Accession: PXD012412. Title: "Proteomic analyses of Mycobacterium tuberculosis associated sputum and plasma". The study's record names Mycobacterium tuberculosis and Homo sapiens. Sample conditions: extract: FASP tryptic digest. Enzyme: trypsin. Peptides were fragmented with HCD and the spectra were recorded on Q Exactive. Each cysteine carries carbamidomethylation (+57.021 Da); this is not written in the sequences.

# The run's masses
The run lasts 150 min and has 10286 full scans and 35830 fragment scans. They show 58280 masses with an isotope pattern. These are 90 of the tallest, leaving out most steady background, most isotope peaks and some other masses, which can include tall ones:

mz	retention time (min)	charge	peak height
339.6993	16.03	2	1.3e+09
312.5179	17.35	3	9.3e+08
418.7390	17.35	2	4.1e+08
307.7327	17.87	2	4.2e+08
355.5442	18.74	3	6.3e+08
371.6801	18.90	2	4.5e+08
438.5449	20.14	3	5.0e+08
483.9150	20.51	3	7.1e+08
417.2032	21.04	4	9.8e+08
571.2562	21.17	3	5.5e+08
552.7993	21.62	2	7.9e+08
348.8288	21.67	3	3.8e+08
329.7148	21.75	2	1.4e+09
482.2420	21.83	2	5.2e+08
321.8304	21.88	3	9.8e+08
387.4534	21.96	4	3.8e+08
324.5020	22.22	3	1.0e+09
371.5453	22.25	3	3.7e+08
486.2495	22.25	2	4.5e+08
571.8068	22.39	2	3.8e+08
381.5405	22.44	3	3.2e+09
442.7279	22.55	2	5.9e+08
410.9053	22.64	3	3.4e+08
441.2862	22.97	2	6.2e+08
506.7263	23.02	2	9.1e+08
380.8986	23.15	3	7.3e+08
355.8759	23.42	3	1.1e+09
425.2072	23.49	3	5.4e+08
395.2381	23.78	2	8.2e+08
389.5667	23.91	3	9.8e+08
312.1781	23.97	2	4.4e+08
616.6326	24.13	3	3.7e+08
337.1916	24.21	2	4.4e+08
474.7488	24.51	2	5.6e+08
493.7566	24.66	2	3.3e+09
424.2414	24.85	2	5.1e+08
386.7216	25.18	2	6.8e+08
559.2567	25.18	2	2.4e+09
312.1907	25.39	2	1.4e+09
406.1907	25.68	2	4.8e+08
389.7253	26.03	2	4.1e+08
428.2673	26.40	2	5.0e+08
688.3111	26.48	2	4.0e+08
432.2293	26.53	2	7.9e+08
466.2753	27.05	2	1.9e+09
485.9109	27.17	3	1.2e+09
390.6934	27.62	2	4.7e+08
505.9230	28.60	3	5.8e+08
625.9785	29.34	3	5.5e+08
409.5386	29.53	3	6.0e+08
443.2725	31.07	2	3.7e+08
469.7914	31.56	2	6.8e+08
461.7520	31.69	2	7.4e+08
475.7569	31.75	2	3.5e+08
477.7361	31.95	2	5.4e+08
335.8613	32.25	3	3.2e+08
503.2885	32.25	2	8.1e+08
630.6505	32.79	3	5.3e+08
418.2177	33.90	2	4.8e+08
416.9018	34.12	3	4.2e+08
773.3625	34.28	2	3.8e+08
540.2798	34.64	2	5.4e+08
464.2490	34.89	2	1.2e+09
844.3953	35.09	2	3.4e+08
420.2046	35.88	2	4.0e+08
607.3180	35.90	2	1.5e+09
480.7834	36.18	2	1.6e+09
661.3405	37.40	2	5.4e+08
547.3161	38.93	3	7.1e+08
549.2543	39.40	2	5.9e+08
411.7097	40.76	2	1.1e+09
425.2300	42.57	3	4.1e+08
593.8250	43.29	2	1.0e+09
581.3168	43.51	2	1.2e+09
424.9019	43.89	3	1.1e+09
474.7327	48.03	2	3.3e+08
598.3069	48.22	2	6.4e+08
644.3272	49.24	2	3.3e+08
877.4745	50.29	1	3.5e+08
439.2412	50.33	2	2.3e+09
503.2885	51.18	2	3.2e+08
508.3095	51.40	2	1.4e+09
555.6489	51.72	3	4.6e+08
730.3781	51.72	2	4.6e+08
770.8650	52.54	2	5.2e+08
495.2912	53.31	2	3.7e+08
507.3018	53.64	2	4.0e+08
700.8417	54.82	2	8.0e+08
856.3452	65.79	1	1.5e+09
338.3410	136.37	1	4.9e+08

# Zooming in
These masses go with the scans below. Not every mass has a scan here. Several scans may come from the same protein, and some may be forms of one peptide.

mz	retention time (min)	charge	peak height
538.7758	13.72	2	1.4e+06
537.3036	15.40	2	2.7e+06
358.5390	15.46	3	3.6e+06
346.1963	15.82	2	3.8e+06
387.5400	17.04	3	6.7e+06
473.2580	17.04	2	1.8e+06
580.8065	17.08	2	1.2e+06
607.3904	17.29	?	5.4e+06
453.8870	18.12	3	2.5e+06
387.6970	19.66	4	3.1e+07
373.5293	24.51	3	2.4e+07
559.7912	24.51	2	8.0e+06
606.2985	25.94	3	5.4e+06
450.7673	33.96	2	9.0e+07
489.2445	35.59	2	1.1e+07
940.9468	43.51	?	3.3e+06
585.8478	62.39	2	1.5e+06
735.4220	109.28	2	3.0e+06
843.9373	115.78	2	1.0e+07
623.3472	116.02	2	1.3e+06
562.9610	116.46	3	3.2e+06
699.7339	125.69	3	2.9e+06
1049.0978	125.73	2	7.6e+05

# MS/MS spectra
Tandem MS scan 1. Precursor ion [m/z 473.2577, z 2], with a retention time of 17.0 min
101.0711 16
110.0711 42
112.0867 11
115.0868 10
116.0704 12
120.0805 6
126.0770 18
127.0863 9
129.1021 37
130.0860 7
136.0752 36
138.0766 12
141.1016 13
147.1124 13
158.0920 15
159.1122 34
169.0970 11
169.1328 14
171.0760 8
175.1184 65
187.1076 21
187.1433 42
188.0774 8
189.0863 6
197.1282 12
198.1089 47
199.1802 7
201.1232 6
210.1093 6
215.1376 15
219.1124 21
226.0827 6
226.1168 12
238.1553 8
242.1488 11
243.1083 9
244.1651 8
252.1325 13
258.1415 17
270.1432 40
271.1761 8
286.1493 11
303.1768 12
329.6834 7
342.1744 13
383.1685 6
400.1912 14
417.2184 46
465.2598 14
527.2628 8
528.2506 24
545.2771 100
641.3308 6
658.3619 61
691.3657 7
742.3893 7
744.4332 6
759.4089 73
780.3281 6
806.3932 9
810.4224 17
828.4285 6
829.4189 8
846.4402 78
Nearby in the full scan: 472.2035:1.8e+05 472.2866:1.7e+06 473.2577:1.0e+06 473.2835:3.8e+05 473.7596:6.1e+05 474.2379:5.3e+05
Interpreted peaks: 175.12 (y1), 303.18 (y2), 417.22 (y3), 545.28 (y4), 658.36 (y5), 329.68 (y5++), 759.41 (y6), 846.44 (y7), 187.11 (b2), 158.09 (y1-NH3), 286.15 (y2-NH3), 400.19 (y3-NH3), 527.26 (y4-H2O), 528.25 (y4-NH3), 641.33 (y5-NH3), 742.39 (y6-NH3), 828.43 (y7-H2O), 829.42 (y7-NH3), 169.10 (b2-H2O), 270.14 (b3-H2O), 159.11 (a2), 171.08 (int ST-H2O), 187.14 (int TL-CO), 189.09 (int ST), 197.13 (int TL-H2O), 215.14 (int TL), 242.15 (int LQ), 243.11 (int QN), 101.07 (immonium Q), 112.09 (immonium R-NH3)
Peptide candidates:
1) VSTLQNQR: 99%
From: Integrin alpha-M (ITGAM, P11215)

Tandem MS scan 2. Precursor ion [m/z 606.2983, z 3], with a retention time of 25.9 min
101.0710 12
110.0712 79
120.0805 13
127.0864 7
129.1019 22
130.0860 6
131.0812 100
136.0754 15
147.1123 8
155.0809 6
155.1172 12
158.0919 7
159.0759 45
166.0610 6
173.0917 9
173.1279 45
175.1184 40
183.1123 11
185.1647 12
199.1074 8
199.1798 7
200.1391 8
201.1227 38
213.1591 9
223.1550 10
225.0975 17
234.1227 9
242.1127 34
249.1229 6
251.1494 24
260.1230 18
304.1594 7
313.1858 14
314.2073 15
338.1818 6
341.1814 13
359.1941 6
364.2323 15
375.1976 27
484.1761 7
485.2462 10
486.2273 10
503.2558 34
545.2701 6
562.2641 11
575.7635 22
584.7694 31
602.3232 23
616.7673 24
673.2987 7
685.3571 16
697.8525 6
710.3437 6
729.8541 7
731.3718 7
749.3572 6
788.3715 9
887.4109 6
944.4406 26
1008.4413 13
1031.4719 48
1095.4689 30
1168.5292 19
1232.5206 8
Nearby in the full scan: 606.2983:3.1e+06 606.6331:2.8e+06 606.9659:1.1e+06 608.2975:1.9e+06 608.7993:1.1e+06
Interpreted peaks: 175.12 (y1), 304.16 (y2), 375.20 (y3), 503.26 (y4), 602.32 (y5), 749.36 (y6), 1008.44 (y9), 1095.47 (y10), 1232.52 (y11), 616.77 (y11++), 729.85 (y13++), 159.08 (b2), 260.12 (b3), 359.19 (b4), 158.09 (y1-NH3), 485.25 (y4-H2O), 486.23 (y4-NH3), 685.36 (y6-CH4SO), 944.44 (y9-CH4SO), 1031.47 (y10-CH4SO), 1168.53 (y11-CH4SO), 584.77 (y11-CH4SO++), 697.85 (y13-CH4SO++), 242.11 (b3-H2O), 341.18 (b4-H2O), 131.08 (a2), 155.08 (int AT-H2O), 173.09 (int AT), 173.13 (int TV-CO), 183.11 (int TV-H2O), 185.16 (int VI-CO), 201.12 (int TV), 213.16 (int VI), 223.16 (int LH-CO), 225.10 (int HS), 251.15 (int LH), 314.21 (int TVI), 338.18 (int LHS), 364.23 (int ILH), 101.07 (immonium Q), 110.07 (immonium H)
Peptide candidates:
1) SATVILHSGSDM[Oxidation]VQAER: 99%
From: Complement C3 (C3, P01024)

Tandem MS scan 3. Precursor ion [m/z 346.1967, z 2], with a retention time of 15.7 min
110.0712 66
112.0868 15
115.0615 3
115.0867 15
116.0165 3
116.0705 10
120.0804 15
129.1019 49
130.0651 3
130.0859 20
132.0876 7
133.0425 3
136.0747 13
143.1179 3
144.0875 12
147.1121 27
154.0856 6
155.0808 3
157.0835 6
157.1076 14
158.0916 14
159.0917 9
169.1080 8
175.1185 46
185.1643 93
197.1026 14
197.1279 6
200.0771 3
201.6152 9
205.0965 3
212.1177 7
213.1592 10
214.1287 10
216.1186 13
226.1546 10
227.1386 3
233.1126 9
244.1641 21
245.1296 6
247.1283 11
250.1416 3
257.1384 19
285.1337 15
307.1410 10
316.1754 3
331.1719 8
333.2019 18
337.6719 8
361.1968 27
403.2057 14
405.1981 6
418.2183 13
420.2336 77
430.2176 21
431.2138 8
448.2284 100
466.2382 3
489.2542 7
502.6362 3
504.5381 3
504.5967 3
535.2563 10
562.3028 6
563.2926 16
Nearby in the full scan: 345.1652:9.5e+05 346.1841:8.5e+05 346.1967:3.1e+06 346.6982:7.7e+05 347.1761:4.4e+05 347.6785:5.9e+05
Interpreted peaks: 147.11 (y1), 244.16 (y2), 448.23 (b5), 130.09 (y1-NH3), 226.15 (y2-H2O), 227.14 (y2-NH3), 430.22 (b5-H2O), 129.10 (a2), 420.23 (a5), 110.07 (immonium H)
Peptide candidates:
1) VGGPHPK: 70%
From: Nectin-1 (NECTIN1, Q15223), if the peptide is right

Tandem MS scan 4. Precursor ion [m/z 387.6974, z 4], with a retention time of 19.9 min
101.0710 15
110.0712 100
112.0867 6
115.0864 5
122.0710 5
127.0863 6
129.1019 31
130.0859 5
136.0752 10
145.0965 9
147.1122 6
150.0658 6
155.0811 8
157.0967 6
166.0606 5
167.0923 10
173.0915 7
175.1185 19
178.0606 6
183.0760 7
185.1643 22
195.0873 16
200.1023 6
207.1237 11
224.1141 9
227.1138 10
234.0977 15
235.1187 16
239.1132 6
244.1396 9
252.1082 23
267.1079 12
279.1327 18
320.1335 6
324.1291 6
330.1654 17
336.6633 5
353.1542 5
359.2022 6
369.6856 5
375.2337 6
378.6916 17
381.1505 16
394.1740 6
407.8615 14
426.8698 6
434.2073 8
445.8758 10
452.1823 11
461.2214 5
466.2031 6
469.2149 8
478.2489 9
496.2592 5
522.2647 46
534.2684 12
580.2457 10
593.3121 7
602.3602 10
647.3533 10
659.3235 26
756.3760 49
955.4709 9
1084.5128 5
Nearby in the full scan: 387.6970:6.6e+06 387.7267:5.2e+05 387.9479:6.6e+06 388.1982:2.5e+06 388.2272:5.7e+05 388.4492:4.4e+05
Interpreted peaks: 359.20 (y3), 522.26 (y4), 659.32 (y5), 330.17 (y5++), 756.38 (y6), 378.69 (y6++), 478.25 (b11+++), 369.69 (y6-H2O++), 101.07 (immonium Q), 110.07 (immonium H), 112.09 (immonium R-NH3), 136.08 (immonium Y)
Peptide candidates:
1) HLIQNWPHYRSP: 60%
From: Peptidoglycan recognition protein 1 (PGLYRP1, O75594), if the peptide is right

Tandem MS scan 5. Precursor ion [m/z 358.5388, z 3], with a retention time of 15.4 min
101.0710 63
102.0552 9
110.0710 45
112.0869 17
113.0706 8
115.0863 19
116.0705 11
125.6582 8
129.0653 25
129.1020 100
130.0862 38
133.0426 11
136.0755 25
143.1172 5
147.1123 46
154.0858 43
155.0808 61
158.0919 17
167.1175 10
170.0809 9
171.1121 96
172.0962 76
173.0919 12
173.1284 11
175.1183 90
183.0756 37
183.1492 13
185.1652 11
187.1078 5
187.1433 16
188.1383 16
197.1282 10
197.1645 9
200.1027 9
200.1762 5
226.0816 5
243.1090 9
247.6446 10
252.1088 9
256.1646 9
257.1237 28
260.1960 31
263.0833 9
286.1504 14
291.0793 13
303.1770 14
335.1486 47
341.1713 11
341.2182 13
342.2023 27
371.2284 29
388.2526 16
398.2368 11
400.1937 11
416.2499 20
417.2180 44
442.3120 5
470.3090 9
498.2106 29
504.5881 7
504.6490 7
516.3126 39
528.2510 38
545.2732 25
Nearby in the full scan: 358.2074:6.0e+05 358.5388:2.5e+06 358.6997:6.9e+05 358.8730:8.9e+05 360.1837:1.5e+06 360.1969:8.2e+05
Against scan 1, the neutral mass is about 128.09 Da heavier. Recurring here: scan 1's y1, y2, y3 and y4.
Interpreted peaks: 175.12 (y1), 303.18 (y2), 417.22 (y3), 545.27 (y4), 416.25 (b4), 158.09 (y1-NH3), 286.15 (y2-NH3), 400.19 (y3-NH3), 528.25 (y4-NH3), 398.24 (b4-H2O), 256.16 (b5-H2O++), 200.18 (a2), 388.25 (a4), 101.07 (immonium Q), 112.09 (immonium R-NH3)
Peptide candidates:
1) KVSTLQNQR: 99%
From: Integrin alpha-M (ITGAM, P11215)

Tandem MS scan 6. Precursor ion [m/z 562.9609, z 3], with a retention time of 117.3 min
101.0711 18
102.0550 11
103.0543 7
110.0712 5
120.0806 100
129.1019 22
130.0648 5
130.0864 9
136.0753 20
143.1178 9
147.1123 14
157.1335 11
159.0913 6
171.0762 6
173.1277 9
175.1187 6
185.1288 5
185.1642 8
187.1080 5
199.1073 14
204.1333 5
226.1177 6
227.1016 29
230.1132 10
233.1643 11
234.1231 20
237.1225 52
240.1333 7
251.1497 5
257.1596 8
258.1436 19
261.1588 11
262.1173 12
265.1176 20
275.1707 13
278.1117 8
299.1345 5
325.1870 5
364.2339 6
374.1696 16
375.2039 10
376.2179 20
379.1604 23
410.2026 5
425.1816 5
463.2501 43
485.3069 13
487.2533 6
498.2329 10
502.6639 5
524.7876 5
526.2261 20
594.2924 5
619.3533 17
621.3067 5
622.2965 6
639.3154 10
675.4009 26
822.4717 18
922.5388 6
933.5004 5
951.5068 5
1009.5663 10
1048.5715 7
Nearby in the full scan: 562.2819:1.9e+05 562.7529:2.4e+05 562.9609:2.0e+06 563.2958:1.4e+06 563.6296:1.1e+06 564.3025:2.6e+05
Interpreted peaks: 147.11 (y1), 275.17 (y2), 376.22 (y3), 463.25 (y4), 675.40 (y6), 822.47 (y7), 951.51 (y8), 1048.57 (y9), 524.79 (y9++), 265.12 (b2), 379.16 (b3), 526.23 (b4), 639.32 (b5), 129.10 (y1-H2O), 130.09 (y1-NH3), 257.16 (y2-H2O), 258.14 (y2-NH3), 933.50 (y8-H2O), 621.31 (b5-H2O), 237.12 (a2), 498.23 (a4), 187.11 (int VS), 199.11 (int PE-CO), 227.10 (int PE), 230.11 (int TQ), 233.16 (int FL-CO), 234.12 (int NF-CO), 261.16 (int FL), 262.12 (int NF), 278.11 (int YN), 374.17 (int PEF), 375.20 (int NFL), 425.18 (int YNF), 487.25 (int FLPE), 101.07 (immonium Q), 102.06 (immonium E), 120.08 (immonium F), 136.08 (immonium Y)
Peptide candidates:
1) TYNFLPEFLVSTQK: 99%
From: Leukocyte elastase inhibitor (SERPINB1, P30740)

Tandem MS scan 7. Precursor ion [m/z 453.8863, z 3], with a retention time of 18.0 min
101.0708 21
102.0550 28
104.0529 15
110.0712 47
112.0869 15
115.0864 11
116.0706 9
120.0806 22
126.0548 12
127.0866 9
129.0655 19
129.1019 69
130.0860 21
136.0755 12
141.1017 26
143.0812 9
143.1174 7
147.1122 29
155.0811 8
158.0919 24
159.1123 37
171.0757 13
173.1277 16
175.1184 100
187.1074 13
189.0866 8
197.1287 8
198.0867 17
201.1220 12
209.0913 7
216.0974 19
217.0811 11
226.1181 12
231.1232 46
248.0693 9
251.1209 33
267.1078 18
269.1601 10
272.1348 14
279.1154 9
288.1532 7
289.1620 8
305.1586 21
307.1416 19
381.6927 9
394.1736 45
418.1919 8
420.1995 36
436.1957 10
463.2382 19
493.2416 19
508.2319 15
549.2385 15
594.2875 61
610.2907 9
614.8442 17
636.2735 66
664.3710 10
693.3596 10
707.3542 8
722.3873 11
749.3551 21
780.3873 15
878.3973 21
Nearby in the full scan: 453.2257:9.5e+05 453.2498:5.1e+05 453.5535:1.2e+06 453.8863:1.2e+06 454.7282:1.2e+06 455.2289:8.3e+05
Interpreted peaks: no assignments
Peptide candidates: unknown

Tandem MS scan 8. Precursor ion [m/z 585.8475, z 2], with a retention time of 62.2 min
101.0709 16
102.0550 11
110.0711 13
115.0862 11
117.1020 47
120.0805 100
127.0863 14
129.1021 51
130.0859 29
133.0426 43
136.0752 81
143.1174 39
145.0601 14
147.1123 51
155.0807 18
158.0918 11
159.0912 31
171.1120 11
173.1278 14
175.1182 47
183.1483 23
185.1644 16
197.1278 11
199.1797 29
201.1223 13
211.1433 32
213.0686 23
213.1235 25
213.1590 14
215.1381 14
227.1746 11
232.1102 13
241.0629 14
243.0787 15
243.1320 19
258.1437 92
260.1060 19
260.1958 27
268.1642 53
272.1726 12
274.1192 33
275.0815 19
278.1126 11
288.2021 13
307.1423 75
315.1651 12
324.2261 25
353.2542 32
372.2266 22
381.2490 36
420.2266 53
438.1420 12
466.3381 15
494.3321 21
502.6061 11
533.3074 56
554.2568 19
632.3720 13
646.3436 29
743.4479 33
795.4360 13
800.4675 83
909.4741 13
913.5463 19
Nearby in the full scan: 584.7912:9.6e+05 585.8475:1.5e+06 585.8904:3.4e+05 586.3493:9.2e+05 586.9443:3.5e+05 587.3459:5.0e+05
Interpreted peaks: 147.11 (y1), 307.14 (y2), 420.23 (y3), 533.31 (y4), 743.45 (y6), 372.23 (y6++), 800.47 (y7), 913.55 (y8), 145.06 (b2), 258.14 (b3), 129.10 (y1-H2O), 130.09 (y1-NH3), 268.16 (int IGP), 324.23 (int PLI), 381.25 (int LIGP), 133.04 (immonium C(cam))
Peptide candidates:
1) SGLIGPLIICK: 99%
From: Ceruloplasmin (CP, P00450) (or a close relative)

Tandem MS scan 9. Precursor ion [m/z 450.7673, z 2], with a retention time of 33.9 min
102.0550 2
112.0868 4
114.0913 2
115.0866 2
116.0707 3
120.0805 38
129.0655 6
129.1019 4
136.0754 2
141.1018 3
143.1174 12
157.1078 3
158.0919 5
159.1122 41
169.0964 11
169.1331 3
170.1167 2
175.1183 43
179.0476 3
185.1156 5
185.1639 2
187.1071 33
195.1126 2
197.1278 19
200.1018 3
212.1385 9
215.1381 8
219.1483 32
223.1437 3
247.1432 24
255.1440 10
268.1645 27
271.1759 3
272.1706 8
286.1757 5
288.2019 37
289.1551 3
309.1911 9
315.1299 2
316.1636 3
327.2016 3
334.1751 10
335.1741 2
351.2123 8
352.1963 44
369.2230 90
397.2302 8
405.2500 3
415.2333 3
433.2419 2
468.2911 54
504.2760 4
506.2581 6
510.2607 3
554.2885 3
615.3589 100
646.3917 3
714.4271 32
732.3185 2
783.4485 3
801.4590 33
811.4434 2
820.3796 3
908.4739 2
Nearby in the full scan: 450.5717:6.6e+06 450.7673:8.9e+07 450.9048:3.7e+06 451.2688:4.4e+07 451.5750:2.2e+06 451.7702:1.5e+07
Interpreted peaks: 175.12 (y1), 272.17 (y2), 369.22 (y3), 468.29 (y4), 615.36 (y5), 714.43 (y6), 801.46 (y7), 187.11 (b2), 286.18 (b3), 433.24 (b4), 157.11 (y1-H2O), 158.09 (y1-NH3), 255.14 (y2-NH3), 351.21 (y3-H2O), 352.20 (y3-NH3), 783.45 (y7-H2O), 169.10 (b2-H2O), 268.16 (b3-H2O), 415.23 (b4-H2O), 159.11 (a2), 405.25 (a4), 169.13 (int VP-CO), 195.11 (int PP), 197.13 (int VP), 219.15 (int VF-CO), 247.14 (int VF), 316.16 (int SVF-H2O), 334.18 (int SVF), 112.09 (immonium R-NH3), 120.08 (immonium F)
Peptide candidates:
1) VSVFVPPR: 99%
From: Immunoglobulin heavy constant mu (IGHM, P01871) (or a close relative)

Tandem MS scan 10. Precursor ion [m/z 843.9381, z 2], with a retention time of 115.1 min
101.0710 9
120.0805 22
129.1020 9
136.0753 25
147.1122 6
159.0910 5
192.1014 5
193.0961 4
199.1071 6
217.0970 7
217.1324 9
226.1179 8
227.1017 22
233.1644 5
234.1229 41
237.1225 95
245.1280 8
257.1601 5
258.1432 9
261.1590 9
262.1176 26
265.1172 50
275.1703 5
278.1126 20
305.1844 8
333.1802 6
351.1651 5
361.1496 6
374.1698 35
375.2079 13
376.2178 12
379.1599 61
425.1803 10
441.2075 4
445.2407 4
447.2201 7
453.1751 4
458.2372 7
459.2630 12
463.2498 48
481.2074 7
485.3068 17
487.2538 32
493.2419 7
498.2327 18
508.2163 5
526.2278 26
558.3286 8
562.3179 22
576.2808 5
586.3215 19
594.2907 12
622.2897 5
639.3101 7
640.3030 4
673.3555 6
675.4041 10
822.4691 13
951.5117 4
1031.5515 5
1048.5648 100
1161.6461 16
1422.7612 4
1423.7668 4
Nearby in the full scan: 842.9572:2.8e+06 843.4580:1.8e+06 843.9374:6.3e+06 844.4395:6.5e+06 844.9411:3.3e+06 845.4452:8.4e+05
Same neutral mass as scan 6, at another charge, but 2 min earlier. Recurring here: scan 6's y1, y2, y3, y4, y6, y7, y8 and y9.
Interpreted peaks: 147.11 (y1), 275.17 (y2), 376.22 (y3), 463.25 (y4), 562.32 (y5), 675.40 (y6), 822.47 (y7), 951.51 (y8), 1048.56 (y9), 1161.65 (y10), 1422.76 (y12), 265.12 (b2), 379.16 (b3), 526.23 (b4), 639.31 (b5), 129.10 (y1-H2O), 257.16 (y2-H2O), 258.14 (y2-NH3), 445.24 (y4-H2O), 361.15 (b3-H2O), 508.22 (b4-H2O), 622.29 (b5-NH3), 237.12 (a2), 351.17 (a3), 498.23 (a4), 199.11 (int PE-CO), 227.10 (int PE), 233.16 (int FL-CO), 234.12 (int NF-CO), 261.16 (int FL), 262.12 (int NF), 278.11 (int YN), 374.17 (int PEF), 425.18 (int YNF), 487.25 (int FLPE), 586.32 (int PEFLV), 673.36 (int PEFLVS), 101.07 (immonium Q), 120.08 (immonium F), 136.08 (immonium Y), 1423.77 (y12 isotope)
Peptide candidates:
1) TYNFLPEFLVSTQK: 99%
From: Leukocyte elastase inhibitor (SERPINB1, P30740)

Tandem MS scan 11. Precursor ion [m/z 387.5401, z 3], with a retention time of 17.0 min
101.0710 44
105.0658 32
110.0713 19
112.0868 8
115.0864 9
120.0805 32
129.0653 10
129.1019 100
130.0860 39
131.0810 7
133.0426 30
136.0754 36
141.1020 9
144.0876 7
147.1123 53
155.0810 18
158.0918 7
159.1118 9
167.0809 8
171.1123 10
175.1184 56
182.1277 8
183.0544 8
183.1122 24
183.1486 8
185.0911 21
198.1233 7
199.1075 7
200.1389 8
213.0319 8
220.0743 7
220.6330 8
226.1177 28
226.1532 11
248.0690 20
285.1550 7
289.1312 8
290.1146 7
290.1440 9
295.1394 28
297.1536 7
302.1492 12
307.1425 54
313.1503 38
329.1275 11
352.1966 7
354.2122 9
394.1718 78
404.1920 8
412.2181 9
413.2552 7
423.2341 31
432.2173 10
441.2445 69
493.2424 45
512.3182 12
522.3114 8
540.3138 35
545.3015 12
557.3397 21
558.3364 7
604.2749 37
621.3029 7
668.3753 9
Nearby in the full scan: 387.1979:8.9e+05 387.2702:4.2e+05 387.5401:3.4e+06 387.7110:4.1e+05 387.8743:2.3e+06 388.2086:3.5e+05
Interpreted peaks: 147.11 (y1), 307.14 (y2), 394.17 (y3), 493.24 (y4), 226.12 (b2), 668.38 (b7), 129.10 (y1-H2O), 130.09 (y1-NH3), 289.13 (y2-H2O), 290.11 (y2-NH3), 352.20 (y6-NH3++), 101.07 (a1), 198.12 (a2), 313.15 (int PGAS), 412.22 (int PGASV), 540.31 (int PGASVK), 133.04 (immonium C(cam))
Peptide candidates:
1) QPGASVKVSCK: 99%
From: Probable non-functional immunoglobulin heavy variable 7-81 (IGHV7-81, A0A0B4J1V7)

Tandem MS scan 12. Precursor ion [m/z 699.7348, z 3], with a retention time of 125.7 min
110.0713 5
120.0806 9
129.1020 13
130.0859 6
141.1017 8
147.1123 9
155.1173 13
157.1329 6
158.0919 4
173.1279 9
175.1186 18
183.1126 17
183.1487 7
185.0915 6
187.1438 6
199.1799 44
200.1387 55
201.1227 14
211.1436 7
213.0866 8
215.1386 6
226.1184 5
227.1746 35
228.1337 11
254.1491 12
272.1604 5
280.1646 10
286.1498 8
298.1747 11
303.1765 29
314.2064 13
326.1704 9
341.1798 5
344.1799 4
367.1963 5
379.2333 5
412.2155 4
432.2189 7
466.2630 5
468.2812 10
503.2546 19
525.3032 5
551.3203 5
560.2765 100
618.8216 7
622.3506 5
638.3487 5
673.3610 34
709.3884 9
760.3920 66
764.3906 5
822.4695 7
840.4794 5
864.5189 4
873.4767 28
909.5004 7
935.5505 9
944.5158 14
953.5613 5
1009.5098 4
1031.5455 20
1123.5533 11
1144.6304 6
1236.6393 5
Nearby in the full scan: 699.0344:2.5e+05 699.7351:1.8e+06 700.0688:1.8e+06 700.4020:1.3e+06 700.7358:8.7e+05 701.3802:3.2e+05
Interpreted peaks: 175.12 (y1), 303.18 (y2), 432.22 (y3), 503.25 (y4), 560.28 (y5), 673.36 (y6), 760.39 (y7), 873.48 (y8), 944.52 (y9), 1031.55 (y10), 1144.63 (y11), 227.17 (b2), 314.21 (b3), 953.56 (b10), 158.09 (y1-NH3), 286.15 (y2-NH3), 864.52 (b9-H2O), 935.55 (b10-H2O), 199.18 (a2), 173.13 (int LS-CO), 183.11 (int LS-H2O), 183.15 (int PL-CO), 185.09 (int SP), 201.12 (int LS), 211.14 (int PL), 254.15 (int VAT-H2O), 272.16 (int VAT), 280.16 (int LSP-H2O), 298.17 (int LSP), 468.28 (int PLSVA)
Peptide candidates:
1) LLSPLSVATALSALSLGAEQR: 99%
From: Pigment epithelium-derived factor (SERPINF1, P36955)

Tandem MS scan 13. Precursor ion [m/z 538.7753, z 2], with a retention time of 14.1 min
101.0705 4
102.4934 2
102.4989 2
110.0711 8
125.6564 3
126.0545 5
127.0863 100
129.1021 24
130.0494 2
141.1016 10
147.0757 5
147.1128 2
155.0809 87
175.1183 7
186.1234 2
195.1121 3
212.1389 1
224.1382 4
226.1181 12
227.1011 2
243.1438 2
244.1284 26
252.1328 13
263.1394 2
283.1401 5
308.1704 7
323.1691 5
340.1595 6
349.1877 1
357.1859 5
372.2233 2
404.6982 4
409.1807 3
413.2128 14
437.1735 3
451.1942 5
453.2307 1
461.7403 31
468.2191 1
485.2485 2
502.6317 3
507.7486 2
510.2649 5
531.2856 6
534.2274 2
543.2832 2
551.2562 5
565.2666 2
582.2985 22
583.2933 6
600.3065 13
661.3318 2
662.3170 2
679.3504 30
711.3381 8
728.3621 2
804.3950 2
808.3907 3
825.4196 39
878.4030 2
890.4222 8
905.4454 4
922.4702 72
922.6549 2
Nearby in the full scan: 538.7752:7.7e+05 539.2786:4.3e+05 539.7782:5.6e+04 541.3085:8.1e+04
Interpreted peaks: 175.12 (y1), 543.28 (y5), 600.31 (y6), 728.36 (y7), 825.42 (y8), 413.21 (y8++), 195.11 (b2), 252.13 (b3), 349.19 (b4), 263.14 (y5-H2O++), 582.30 (y6-H2O), 711.34 (y7-NH3), 808.39 (y8-NH3), 404.70 (y8-NH3++), 224.14 (a3), 283.14 (int GPQ), 340.16 (int GPQG), 101.07 (immonium Q)
Peptide candidates:
1) PPGPQGDPGVR: 99%
From: Collagen alpha-1(VII) chain (COL7A1, Q02388)

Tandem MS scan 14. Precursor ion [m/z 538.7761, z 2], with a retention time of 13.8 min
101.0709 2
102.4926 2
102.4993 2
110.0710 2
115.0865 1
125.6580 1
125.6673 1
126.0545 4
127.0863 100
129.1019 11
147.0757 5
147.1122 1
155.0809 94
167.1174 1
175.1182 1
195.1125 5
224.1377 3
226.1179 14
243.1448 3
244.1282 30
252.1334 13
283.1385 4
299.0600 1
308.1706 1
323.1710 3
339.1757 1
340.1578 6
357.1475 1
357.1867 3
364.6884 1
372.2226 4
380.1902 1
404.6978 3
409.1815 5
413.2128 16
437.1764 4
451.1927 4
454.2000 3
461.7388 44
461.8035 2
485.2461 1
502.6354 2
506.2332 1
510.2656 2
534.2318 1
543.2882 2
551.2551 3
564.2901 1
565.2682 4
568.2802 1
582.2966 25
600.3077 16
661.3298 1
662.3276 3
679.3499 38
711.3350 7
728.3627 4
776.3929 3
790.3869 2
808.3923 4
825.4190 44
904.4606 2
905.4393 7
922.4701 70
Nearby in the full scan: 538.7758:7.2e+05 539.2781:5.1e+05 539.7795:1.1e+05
Same precursor as scan 13 and at about the same time. Recurring here: that scan's b2, b3, y1, y5, y6, y7, y8 and y8++.
Interpreted peaks: 175.12 (y1), 543.29 (y5), 600.31 (y6), 728.36 (y7), 364.69 (y7++), 825.42 (y8), 413.21 (y8++), 195.11 (b2), 252.13 (b3), 582.30 (y6-H2O), 711.34 (y7-NH3), 808.39 (y8-NH3), 404.70 (y8-NH3++), 167.12 (a2), 224.14 (a3), 283.14 (int GPQ), 340.16 (int GPQG), 380.19 (int PGPQ), 101.07 (immonium Q)
Peptide candidates:
1) PPGPQGDPGVR: 99%
From: Collagen alpha-1(VII) chain (COL7A1, Q02388)

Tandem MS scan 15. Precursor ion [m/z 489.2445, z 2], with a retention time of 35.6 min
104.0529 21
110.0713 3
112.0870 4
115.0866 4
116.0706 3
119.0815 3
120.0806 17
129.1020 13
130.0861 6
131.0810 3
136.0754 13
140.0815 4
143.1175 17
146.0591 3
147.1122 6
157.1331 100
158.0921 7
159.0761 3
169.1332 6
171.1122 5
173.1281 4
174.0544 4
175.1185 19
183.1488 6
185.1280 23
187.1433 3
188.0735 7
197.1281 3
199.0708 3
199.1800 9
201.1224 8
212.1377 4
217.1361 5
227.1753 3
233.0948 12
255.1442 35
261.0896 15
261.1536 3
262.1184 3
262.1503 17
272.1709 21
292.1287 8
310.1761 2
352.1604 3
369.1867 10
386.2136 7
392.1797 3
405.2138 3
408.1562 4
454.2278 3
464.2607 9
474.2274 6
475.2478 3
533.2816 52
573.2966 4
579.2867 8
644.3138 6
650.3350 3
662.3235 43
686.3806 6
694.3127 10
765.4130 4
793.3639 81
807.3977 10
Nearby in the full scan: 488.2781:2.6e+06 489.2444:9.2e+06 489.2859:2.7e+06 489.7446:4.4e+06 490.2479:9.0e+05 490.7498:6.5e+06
Interpreted peaks: 175.12 (y1), 272.17 (y2), 386.21 (y3), 533.28 (y4), 662.32 (y5), 793.36 (y6), 185.13 (b2), 158.09 (y1-NH3), 255.14 (y2-NH3), 369.19 (y3-NH3), 644.31 (y5-H2O), 157.13 (a2), 233.09 (int ME-CO), 261.09 (int ME), 262.12 (int FN), 408.16 (int MEF), 104.05 (immonium M), 112.09 (immonium R-NH3), 120.08 (immonium F)
Peptide candidates:
1) AIMEFNPR: 99%
From: Integrin alpha-M (ITGAM, P11215)
Another precursor seems to contribute: AVIDDAFAR [z=2] - 171.11 (b2), 464.26 (y4), 579.29 (y5), 694.31 (y6), 807.40 (y7)

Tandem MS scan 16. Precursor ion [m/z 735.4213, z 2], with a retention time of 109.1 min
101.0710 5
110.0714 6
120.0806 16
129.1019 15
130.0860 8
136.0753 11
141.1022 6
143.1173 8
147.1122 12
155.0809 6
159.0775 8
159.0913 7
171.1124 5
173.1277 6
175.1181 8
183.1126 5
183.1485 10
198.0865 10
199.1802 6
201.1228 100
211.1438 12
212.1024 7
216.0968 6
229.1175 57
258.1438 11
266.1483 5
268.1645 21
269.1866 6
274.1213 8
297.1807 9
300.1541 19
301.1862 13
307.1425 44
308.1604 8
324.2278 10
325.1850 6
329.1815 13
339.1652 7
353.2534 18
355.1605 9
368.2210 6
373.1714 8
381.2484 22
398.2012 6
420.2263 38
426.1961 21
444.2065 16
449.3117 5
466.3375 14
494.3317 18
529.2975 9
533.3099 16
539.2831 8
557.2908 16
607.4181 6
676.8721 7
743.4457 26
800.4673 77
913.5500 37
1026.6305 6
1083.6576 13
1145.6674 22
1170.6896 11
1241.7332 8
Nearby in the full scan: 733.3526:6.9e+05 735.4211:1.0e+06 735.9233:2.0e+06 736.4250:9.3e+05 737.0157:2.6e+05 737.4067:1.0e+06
Relative to scan 8, this peptide measures about 299.15 Da heavier. Recurring here: scan 8's y1, y2, y3, y4, y6, y7 and y8. Moved by the same mass: scan 8's b2 to 444.21 (b5 here), b3 to 557.29 (b6 here).
Interpreted peaks: 147.11 (y1), 307.14 (y2), 420.23 (y3), 533.31 (y4), 743.45 (y6), 800.47 (y7), 913.55 (y8), 1026.63 (y9), 1083.66 (y10), 1170.69 (y11), 1241.73 (y12), 229.12 (b2), 300.15 (b3), 444.21 (b5), 557.29 (b6), 129.10 (y1-H2O), 130.09 (y1-NH3), 426.20 (b5-H2O), 539.28 (b6-H2O), 201.12 (a2), 529.30 (a6), 143.12 (int GL-CO), 155.08 (int GP), 159.08 (int AS), 171.11 (int GL), 183.15 (int PL-CO), 198.09 (int ASG-H2O), 211.14 (int PL), 216.10 (int ASG), 258.14 (int SGL), 268.16 (int IGP), 274.12 (int IC), 324.23 (int PLI), 329.18 (int IASG), 381.25 (int LIGP)
Peptide candidates:
1) DIASGLIGPLIICK: 99%
From: Ceruloplasmin (CP, P00450)

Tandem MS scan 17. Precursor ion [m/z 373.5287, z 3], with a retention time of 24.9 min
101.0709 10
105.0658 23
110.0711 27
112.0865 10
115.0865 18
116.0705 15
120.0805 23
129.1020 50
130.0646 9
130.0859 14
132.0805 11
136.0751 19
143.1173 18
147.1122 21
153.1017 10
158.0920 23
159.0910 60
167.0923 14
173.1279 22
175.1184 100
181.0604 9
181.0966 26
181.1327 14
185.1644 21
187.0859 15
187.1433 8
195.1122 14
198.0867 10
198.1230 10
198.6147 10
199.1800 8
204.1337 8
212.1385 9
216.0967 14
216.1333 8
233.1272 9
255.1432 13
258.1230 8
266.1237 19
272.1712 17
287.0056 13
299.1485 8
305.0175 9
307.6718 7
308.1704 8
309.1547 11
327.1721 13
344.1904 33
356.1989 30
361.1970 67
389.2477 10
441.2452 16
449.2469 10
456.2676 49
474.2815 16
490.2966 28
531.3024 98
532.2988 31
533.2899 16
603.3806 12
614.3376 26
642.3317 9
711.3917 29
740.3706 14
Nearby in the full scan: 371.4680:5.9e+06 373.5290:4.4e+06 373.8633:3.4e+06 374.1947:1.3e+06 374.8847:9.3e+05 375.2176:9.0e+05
Interpreted peaks: 175.12 (y1), 361.20 (y2), 474.28 (y3), 531.30 (y4), 216.13 (b2), 344.19 (b3), 441.25 (b4), 158.09 (y1-NH3), 456.27 (y3-H2O), 614.34 (y5-CH4SO), 711.39 (y6-CH4SO), 198.12 (b2-H2O), 740.37 (b7-H2O), 101.07 (immonium Q), 112.09 (immonium R-NH3), 159.09 (immonium W)
Peptide candidates:
1) KSQPM[Oxidation]GLWR: 99%
From: Zinc-alpha-2-glycoprotein (AZGP1, P25311)

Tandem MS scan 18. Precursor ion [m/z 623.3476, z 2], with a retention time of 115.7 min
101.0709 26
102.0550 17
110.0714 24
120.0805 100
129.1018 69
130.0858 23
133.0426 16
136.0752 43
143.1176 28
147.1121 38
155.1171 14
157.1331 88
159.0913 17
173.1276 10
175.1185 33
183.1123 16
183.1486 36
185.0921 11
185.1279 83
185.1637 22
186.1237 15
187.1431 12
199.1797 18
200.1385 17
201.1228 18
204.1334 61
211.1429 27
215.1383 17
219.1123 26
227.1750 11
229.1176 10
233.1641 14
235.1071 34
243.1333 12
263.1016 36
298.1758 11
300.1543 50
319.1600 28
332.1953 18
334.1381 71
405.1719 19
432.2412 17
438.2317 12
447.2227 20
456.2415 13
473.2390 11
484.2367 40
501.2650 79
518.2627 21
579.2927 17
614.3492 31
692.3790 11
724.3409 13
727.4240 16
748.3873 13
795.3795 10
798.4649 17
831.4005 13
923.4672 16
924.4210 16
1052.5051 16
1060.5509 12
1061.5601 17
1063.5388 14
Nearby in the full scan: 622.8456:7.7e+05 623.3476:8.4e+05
Interpreted peaks: no assignments
Peptide candidates: no confident match

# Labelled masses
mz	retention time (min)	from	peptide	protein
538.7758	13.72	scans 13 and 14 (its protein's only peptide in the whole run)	PPGPQGDPGVR	COL7A1 (rests on one peptide)
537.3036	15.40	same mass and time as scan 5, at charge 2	KVSTLQNQR	ITGAM
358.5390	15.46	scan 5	KVSTLQNQR	ITGAM
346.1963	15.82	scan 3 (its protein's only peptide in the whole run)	VGGPHPK (uncertain)	NECTIN1, if the peptide is right (rests on one peptide)
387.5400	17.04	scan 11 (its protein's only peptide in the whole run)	QPGASVKVSCK	IGHV7-81 (rests on one peptide)
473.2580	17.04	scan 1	VSTLQNQR	ITGAM
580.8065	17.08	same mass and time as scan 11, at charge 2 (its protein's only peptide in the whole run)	QPGASVKVSCK	IGHV7-81 (rests on one peptide)
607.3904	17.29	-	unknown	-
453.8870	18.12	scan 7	unknown	-
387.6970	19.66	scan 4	HLIQNWPHYRSP (uncertain)	PGLYRP1, if the peptide is right
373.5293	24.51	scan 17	KSQPM[Oxidation]GLWR	AZGP1
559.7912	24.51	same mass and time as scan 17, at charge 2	KSQPM[Oxidation]GLWR	AZGP1
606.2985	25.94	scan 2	SATVILHSGSDM[Oxidation]VQAER	C3
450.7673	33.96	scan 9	VSVFVPPR	IGHM (or a close relative)
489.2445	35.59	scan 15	AIMEFNPR	ITGAM
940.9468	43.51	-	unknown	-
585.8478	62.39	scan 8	SGLIGPLIICK	CP (or a close relative)
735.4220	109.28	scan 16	DIASGLIGPLIICK	CP
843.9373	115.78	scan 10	TYNFLPEFLVSTQK	SERPINB1
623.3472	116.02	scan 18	unknown	-
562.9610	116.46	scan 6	TYNFLPEFLVSTQK	SERPINB1
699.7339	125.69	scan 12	LLSPLSVATALSALSLGAEQR	SERPINF1
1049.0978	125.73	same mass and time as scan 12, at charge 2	LLSPLSVATALSALSLGAEQR	SERPINF1

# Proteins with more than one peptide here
- Scans 1, 5 and 15: 3 peptides of Integrin alpha-M (ITGAM, P11215). These scans cover residues 622-629 and 830-838 of its 1152 residues.
- Scans 8 and 16: 2 peptides of Ceruloplasmin (CP, P00450). These scans cover residues 188-201 of its 1065 residues. 1 of the peptides could also come from a close relative.